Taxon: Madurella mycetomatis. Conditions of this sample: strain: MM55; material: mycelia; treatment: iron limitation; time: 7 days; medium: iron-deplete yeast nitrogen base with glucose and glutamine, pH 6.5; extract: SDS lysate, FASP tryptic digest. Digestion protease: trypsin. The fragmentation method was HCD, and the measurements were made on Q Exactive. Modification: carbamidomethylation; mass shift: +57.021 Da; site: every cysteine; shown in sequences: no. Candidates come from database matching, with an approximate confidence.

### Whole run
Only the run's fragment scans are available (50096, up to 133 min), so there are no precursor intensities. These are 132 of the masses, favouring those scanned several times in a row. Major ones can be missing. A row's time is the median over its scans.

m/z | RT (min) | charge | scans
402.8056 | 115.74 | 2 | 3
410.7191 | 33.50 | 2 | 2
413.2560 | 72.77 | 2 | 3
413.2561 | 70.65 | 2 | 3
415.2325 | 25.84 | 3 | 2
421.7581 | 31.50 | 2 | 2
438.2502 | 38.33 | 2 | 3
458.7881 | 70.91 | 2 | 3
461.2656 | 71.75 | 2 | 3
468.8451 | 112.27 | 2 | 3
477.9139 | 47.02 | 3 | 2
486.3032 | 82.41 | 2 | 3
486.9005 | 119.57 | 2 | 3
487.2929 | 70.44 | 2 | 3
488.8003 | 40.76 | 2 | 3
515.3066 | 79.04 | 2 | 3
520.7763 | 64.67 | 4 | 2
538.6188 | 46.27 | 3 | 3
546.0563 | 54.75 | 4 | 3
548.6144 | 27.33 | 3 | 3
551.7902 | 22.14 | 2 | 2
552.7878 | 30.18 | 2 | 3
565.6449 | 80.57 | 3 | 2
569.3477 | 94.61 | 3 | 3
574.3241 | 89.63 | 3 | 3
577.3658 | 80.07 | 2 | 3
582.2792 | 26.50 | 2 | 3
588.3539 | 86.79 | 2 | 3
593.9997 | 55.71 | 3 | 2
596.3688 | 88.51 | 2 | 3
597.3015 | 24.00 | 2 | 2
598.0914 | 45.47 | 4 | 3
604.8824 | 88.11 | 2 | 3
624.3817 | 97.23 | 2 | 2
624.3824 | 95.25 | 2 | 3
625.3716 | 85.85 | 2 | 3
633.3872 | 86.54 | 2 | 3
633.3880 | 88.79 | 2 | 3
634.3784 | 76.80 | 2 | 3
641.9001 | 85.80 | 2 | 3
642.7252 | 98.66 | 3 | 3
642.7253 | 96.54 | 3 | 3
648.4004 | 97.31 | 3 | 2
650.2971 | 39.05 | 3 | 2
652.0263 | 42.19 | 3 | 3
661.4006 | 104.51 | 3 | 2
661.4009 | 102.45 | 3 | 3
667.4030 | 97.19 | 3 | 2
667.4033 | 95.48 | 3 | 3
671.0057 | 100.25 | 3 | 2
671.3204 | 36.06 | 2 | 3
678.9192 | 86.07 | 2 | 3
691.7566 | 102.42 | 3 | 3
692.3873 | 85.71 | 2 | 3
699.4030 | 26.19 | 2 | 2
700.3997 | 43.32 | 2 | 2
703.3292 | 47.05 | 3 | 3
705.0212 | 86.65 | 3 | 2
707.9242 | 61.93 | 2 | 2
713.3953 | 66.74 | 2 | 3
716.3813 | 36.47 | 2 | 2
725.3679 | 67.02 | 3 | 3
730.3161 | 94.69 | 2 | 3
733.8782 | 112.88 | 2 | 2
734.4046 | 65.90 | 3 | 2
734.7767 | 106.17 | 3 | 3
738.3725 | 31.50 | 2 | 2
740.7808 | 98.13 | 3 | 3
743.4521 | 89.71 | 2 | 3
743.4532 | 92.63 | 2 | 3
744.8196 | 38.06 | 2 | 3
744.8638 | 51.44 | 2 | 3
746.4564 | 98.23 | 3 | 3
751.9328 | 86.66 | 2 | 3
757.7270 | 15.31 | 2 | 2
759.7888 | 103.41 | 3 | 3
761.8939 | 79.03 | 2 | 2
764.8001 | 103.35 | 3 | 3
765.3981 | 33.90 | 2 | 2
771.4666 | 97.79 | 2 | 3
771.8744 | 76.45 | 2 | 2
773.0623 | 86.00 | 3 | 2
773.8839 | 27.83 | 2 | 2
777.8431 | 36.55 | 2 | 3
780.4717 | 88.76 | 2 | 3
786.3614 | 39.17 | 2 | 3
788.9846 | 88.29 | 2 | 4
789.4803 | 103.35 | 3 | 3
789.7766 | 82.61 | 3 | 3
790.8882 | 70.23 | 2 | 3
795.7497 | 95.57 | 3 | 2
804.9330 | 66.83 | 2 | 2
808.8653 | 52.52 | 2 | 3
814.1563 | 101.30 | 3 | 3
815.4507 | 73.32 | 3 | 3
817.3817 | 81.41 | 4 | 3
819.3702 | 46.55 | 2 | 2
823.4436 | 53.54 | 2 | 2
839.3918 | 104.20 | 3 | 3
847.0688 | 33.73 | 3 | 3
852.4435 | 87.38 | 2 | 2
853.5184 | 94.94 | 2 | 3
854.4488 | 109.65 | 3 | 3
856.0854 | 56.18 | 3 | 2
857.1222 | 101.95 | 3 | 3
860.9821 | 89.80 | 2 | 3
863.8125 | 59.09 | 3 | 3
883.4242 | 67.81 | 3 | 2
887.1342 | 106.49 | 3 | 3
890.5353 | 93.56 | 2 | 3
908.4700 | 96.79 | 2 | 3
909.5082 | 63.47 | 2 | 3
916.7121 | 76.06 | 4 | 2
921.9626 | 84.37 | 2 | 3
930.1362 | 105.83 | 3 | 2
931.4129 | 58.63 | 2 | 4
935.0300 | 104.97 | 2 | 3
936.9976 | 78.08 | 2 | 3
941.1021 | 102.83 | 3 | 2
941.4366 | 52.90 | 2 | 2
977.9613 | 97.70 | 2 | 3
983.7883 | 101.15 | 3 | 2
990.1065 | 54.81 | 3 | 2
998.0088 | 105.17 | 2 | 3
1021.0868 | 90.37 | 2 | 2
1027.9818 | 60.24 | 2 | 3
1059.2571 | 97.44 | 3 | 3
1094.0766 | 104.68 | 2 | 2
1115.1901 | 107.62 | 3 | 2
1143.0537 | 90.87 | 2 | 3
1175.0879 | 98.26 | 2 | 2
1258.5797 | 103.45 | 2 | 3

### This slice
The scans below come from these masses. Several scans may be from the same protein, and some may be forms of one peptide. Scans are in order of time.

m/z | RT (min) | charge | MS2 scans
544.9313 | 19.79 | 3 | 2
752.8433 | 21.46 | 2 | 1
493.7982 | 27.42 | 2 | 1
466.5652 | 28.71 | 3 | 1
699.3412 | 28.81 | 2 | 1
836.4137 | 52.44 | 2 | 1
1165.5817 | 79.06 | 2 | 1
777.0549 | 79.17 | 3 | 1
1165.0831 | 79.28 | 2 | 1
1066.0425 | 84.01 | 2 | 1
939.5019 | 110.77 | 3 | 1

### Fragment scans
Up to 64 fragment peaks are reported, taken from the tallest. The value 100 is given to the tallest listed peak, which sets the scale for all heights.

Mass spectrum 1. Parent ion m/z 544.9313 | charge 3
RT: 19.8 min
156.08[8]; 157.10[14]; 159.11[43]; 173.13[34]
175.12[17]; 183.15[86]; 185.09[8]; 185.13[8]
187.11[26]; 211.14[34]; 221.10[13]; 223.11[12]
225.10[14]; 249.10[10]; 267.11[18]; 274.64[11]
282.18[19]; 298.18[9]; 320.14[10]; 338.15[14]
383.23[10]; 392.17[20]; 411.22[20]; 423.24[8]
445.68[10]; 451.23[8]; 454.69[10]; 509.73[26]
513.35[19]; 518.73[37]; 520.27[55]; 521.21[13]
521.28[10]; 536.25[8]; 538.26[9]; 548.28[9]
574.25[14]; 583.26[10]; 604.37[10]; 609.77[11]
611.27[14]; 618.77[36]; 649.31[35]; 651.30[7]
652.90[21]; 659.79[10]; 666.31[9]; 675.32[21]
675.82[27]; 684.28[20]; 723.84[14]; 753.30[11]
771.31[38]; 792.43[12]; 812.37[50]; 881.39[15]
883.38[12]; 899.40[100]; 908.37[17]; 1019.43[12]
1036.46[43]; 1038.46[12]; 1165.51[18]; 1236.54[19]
Fragment matches: 157.10 [int(SP-CO)], 159.11 [a2], 183.15 [int(PL-CO)], 185.09 [int(SP)], 185.13 [int(LA)], 187.11 [b2], 211.14 [int(PL)], 225.10 [int(HS)], 249.10 [int(EH-H2O)], 267.11 [int(EH)], 282.18 [int(PLA)], 298.18 [int(SPL)], 320.14 [int(AEH-H2O)], 338.15 [int(AEH)], 411.22 [int(PLAE)], 451.23 [int(LAEH)], 509.73 [y8-H2O^2], 518.73 [y8^2], 520.27 [y4], 548.28 [int(PLAEH)], 574.25 [y9-H2O^2], 583.26 [y9^2], 609.77 [y10-H2O^2], 618.77 [y10^2], 649.31 [y5], 666.31 [y11-H2O^2], 675.32 [y11^2], 675.82 [y11^2+i], 723.84 [y12^2], 812.37 [y6], 881.39 [y7-H2O], 899.40 [y7], 1019.43 [y8-NH3], 1036.46 [y8], 1165.51 [y9], 1236.54 [y10]
Top hit: VSPLAEHSYEGCRK
Conf.: firm, 99%

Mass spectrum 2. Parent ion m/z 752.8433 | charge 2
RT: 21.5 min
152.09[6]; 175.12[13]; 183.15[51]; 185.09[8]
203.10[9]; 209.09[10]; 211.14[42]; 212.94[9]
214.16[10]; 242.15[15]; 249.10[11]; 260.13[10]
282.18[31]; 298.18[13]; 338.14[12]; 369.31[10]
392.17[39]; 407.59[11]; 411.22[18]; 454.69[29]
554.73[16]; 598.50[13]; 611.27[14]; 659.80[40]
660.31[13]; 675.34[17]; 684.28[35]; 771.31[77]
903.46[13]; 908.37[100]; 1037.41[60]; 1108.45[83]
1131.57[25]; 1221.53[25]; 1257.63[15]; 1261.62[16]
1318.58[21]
Against scan 1, the neutral mass is about 128.10 Da lighter. Moved by the same mass, divided by the ion's charge: that scan's y4 to 392.17 (y3 here), y6 to 684.28 (y5 here), y7 to 771.31 (y6 here), y8 to 908.37 (y7 here), y8^2 to 454.69 (y7^2 here).
Fragment matches: 175.12 [y1], 183.15 [int(PL-CO)], 185.09 [int(SP)], 211.14 [int(PL)], 282.18 [int(PLA)], 298.18 [int(SPL)], 338.14 [int(AEH)], 392.17 [y3], 411.22 [int(PLAE)], 454.69 [y7^2], 554.73 [y9^2], 611.27 [y10^2], 659.80 [y11^2], 684.28 [y5], 771.31 [y6], 908.37 [y7], 1037.41 [y8], 1108.45 [y9], 1221.53 [y10], 1318.58 [y11]
Top hit: VSPLAEHSYEGCR
Conf.: firm, 99%

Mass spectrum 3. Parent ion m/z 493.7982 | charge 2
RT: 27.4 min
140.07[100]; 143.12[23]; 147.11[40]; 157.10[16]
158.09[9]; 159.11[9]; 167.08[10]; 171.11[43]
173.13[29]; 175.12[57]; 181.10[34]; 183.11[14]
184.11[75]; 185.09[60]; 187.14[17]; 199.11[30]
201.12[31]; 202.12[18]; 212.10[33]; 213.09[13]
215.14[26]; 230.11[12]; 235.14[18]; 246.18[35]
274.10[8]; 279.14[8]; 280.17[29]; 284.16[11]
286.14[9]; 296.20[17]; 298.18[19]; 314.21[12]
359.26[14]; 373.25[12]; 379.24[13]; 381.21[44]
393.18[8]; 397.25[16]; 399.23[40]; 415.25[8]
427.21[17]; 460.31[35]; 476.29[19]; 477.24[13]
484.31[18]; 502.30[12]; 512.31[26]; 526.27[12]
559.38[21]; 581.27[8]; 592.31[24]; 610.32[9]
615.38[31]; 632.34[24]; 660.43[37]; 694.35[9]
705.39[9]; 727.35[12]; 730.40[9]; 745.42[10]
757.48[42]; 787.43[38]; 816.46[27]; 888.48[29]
Fragment matches: 147.11 [y1], 202.12 [a2], 212.10 [b2-H2O], 213.09 [b2-NH3], 230.11 [b2], 246.18 [y2], 280.17 [int(PTV-H2O)], 296.20 [int(VTL-H2O)], 298.18 [int(PTV)], 314.21 [int(VTL)], 359.26 [y3], 379.24 [y7^2], 399.23 [int(TPTV)], 415.25 [int(TVTL)], 460.31 [y4], 512.31 [int(PTVTL)], 559.38 [y5], 610.32 [b6-H2O], 660.43 [y6], 757.48 [y7]
Top hit: QTPTVTLVK
Conf.: firm, 99%

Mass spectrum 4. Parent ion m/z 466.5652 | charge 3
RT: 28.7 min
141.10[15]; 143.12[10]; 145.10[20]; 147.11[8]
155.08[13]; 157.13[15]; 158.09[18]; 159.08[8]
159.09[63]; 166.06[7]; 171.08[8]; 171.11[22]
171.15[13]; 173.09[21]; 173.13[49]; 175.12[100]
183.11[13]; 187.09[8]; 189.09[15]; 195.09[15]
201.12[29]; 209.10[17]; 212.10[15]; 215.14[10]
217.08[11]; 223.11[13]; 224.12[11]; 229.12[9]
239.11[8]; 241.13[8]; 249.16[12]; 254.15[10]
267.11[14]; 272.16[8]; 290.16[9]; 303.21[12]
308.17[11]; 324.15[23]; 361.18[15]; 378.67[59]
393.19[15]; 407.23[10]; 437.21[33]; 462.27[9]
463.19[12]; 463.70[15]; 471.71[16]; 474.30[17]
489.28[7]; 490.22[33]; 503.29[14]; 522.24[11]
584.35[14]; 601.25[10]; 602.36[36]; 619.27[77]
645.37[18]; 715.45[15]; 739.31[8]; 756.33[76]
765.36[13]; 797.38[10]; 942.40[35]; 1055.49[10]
Fragment matches: 143.12 [int(VA-CO)], 145.10 [a2], 155.08 [b2-H2O], 158.09 [y1-NH3], 159.09 [immonium W], 171.11 [int(VA)], 173.09 [b2], 173.13 [int(TV-CO)], 175.12 [y1], 183.11 [int(TV-H2O)], 201.12 [int(TV)], 239.11 [int(HE-CO)], 254.15 [b3-H2O], 267.11 [int(HE)], 272.16 [b3], 324.15 [int(WH)], 361.18 [y3], 378.67 [y6^2], 463.19 [y7-NH3^2], 471.71 [y7^2], 490.22 [y4], 601.25 [y5-H2O], 619.27 [y5], 756.33 [y6], 942.40 [y7], 1055.49 [y8]
Top hit: ATVALWHEEADR
Conf.: firm, 99%

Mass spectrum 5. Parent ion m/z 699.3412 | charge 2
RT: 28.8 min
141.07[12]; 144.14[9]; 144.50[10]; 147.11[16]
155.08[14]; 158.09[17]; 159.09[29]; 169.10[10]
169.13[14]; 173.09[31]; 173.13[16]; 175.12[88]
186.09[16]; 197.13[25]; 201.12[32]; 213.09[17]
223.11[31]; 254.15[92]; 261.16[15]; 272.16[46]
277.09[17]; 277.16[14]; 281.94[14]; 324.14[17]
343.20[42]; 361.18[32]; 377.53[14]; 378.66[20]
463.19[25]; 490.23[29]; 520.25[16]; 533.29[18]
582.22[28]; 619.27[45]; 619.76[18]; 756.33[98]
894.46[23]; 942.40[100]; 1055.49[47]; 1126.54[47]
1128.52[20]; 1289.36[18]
Same neutral mass as scan 4, in a different charge state and at about the same time. Shared peaks include scan 4's y1, y3, y4, y5, y6, y6^2, y7 and y8.
Fragment matches: 155.08 [b2-H2O], 158.09 [y1-NH3], 159.09 [immonium W], 173.09 [b2], 173.13 [int(TV-CO)], 175.12 [y1], 201.12 [int(TV)], 254.15 [b3-H2O], 272.16 [b3], 343.20 [b4], 361.18 [y3], 378.66 [y6^2], 463.19 [y7-NH3^2], 490.23 [y4], 619.27 [y5], 756.33 [y6], 942.40 [y7], 1055.49 [y8], 1126.54 [y9]
Top hit: ATVALWHEEADR
Conf.: firm, 99%

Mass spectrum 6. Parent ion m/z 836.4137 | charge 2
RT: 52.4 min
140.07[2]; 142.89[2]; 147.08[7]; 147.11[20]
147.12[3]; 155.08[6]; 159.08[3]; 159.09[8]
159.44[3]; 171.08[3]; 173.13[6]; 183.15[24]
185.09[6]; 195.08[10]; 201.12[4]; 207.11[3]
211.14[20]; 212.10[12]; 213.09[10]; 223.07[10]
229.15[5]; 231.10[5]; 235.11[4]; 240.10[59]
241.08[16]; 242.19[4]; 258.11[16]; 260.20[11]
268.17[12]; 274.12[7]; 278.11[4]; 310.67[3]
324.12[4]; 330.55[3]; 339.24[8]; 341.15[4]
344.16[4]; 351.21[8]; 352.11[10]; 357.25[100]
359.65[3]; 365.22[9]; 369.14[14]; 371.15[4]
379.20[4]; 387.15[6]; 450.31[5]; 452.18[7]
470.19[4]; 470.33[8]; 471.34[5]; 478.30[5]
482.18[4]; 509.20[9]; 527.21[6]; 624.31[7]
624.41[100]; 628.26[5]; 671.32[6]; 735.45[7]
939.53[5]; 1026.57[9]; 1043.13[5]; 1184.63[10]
Fragment matches: 147.11 [y1], 155.08 [int(PG)], 159.08 [int(TG)], 159.09 [immonium W], 183.15 [int(LP-CO)], 211.14 [int(LP)], 213.09 [int(ET-H2O)], 231.10 [int(ET)], 240.10 [b2-H2O], 241.08 [b2-NH3], 242.19 [y2-H2O], 258.11 [b2], 260.20 [y2], 268.17 [int(PGL)], 274.12 [int(SW)], 339.24 [y3-H2O], 357.25 [y3], 365.22 [int(PGLP)], 369.14 [b3-H2O], 387.15 [b3], 470.19 [b4-H2O], 470.33 [y4], 478.30 [int(PGLPL)], 527.21 [b5-H2O], 624.41 [y6], 628.26 [b6-H2O], 939.53 [y8], 1026.57 [y9], 1184.63 [y11]
Top hit: EQETGTSWEPGLPLK
Conf.: firm, 99%

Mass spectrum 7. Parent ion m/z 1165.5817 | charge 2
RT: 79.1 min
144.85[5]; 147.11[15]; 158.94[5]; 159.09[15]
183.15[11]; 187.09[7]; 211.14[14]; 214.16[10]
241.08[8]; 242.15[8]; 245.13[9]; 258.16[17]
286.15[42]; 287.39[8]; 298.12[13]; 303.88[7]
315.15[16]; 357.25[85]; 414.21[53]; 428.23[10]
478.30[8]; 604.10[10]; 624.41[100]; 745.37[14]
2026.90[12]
Fragment matches: 147.11 [y1], 159.09 [immonium W], 183.15 [int(LP-CO)], 211.14 [int(LP)], 214.16 [int(QL-CO)], 242.15 [int(QL)], 245.13 [int(LM)], 258.16 [a2], 286.15 [b2], 315.15 [int(WQ)], 357.25 [y3], 414.21 [b3], 428.23 [int(WQL)], 478.30 [int(PGLPL)], 624.41 [y6]
Top hit: VWQLMEQETGTSWEPGLPLK as its M+1 isotope
Conf.: good, 90%

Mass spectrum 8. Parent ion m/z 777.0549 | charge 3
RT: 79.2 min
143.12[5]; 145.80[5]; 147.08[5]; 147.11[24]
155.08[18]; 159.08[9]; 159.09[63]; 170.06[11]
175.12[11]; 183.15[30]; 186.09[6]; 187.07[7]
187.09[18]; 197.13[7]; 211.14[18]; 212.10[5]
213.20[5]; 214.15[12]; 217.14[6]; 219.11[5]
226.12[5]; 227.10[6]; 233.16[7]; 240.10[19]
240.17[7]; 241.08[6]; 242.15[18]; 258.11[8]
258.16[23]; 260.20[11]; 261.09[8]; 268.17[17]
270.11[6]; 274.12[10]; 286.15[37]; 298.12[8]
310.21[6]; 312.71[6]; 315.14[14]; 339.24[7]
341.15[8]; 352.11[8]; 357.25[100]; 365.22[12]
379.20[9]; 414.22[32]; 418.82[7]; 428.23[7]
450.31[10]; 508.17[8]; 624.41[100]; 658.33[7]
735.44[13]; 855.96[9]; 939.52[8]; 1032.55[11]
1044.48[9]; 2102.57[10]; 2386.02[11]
Relative to scan 6, the neutral mass is about 657.33 Da heavier. The peaks in common include that scan's y1, y2, y3, y6 and y8. Moved by the same mass: scan 6's b3 to 1044.48 (b8 here).
Fragment matches: 147.11 [y1], 155.08 [int(PG)], 159.08 [int(TG)], 159.09 [immonium W], 183.15 [int(LP-CO)], 211.14 [int(LP)], 214.15 [int(QL-CO)], 227.10 [int(EP)], 240.10 [int(EQ-H2O)], 242.15 [int(QL)], 258.11 [int(EQ)], 258.16 [a2], 260.20 [y2], 261.09 [int(ME)], 268.17 [int(PGL)], 274.12 [int(SW)], 286.15 [b2], 312.71 [y6^2], 315.14 [int(WQ)], 339.24 [y3-H2O], 357.25 [y3], 365.22 [int(PGLP)], 414.22 [b3], 428.23 [int(WQL)], 624.41 [y6], 658.33 [b5], 735.44 [y7-H2O], 939.52 [y8], 1044.48 [b8]
Top hit: VWQLMEQETGTSWEPGLPLK
Conf.: good, 90%

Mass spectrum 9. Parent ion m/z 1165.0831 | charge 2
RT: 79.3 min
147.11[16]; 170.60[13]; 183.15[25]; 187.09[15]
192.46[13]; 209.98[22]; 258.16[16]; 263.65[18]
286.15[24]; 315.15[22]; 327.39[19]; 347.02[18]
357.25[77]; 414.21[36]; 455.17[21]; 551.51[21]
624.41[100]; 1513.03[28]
Same neutral mass as scan 8, at another charge and at about the same time. Recurring here: that scan's b2, b3, y1, y3 and y6.
Fragment matches: 147.11 [y1], 258.16 [a2], 286.15 [b2], 315.15 [int(WQ)], 357.25 [y3], 414.21 [b3], 624.41 [y6]
Top hit: VWQLMEQETGTSWEPGLPLK
Conf.: good, 90%

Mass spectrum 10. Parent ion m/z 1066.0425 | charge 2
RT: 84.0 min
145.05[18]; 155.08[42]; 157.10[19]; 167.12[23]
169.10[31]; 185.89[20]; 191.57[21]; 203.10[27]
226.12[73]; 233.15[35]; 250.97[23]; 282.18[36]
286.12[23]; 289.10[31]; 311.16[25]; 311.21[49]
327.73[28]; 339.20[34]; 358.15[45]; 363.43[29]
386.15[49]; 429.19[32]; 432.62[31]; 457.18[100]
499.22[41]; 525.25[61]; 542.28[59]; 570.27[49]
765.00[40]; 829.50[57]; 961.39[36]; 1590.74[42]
Fragment matches: 226.12 [int(GPA)], 233.15 [y2], 282.18 [int(PAI)], 289.10 [b3], 339.20 [int(GPAI)], 358.15 [a4], 386.15 [b4], 429.19 [a5], 457.18 [b5], 570.27 [b6]
Top hit: ACGPAILAQEDMVKDVVTTL
Conf.: fair, 70%

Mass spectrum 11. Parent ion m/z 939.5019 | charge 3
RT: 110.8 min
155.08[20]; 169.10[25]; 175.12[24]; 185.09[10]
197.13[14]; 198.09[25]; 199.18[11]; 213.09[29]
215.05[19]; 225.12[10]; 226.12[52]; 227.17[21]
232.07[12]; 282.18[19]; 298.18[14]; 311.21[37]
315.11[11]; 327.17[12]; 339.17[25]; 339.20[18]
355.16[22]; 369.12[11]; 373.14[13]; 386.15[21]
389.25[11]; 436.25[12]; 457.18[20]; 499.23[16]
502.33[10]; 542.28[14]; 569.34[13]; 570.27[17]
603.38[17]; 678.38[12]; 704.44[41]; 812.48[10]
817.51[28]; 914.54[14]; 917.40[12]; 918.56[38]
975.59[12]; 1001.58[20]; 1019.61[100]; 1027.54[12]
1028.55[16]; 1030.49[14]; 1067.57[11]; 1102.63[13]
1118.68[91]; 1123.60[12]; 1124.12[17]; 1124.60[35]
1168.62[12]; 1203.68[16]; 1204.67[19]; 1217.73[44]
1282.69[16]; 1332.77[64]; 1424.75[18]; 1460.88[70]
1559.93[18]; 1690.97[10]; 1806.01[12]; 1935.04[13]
Fragment matches: 155.08 [int(GP)], 169.10 [int(PA)], 175.12 [y1], 199.18 [int(IL-CO)], 226.12 [int(GPA)], 227.17 [int(IL)], 232.07 [b2], 282.18 [int(PAI)], 315.11 [int(CGP)], 339.20 [int(GPAI)], 373.14 [int(QED)], 386.15 [b4], 389.25 [y3], 457.18 [b5], 502.33 [y4], 542.28 [a6], 570.27 [b6], 603.38 [y5], 704.44 [y6], 817.51 [y7], 918.56 [y8], 1019.61 [y9], 1067.57 [y19^2], 1118.68 [y10], 1124.12 [y20^2], 1217.73 [y11], 1332.77 [y12], 1460.88 [y13], 1559.93 [y14], 1690.97 [y15], 1806.01 [y16], 1935.04 [y17]
Top hit: ACGPAILAQEDMVKDVVTTLTTIITR
Conf.: firm, 99%

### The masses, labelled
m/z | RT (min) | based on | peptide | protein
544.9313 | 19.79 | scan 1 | VSPLAEHSYEGCRK | Importin subunit beta-4 (A0A175WGT3)
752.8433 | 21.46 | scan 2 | VSPLAEHSYEGCR | Importin subunit beta-4 (A0A175WGT3)
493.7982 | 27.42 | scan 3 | QTPTVTLVK | Importin subunit beta-4 (A0A175WGT3)
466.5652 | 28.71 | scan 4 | ATVALWHEEADR | Importin subunit beta-4 (A0A175WGT3)
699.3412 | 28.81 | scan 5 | ATVALWHEEADR | Importin subunit beta-4 (A0A175WGT3)
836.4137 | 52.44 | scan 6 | EQETGTSWEPGLPLK | Importin subunit beta-4 (A0A175WGT3)
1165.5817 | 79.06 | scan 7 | VWQLMEQETGTSWEPGLPLK as its M+1 isotope | Importin subunit beta-4 (A0A175WGT3)
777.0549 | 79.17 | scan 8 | VWQLMEQETGTSWEPGLPLK | Importin subunit beta-4 (A0A175WGT3)
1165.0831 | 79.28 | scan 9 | VWQLMEQETGTSWEPGLPLK | Importin subunit beta-4 (A0A175WGT3)
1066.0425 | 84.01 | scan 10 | ACGPAILAQEDMVKDVVTTL (uncertain) | Importin subunit beta-4 (A0A175WGT3), if the peptide is right
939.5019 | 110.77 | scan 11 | ACGPAILAQEDMVKDVVTTLTTIITR | Importin subunit beta-4 (A0A175WGT3)

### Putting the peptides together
- Scans 1, 2, 3, 4, 5, 6, 7, 8, 9 and 11: 7 peptides of Importin subunit beta-4 (MMYC01_200851, A0A175WGT3). These scans cover residues 712-725, 738-766, 774-785 and 801-826 of its 1096 residues. Scan 10 may belong here too.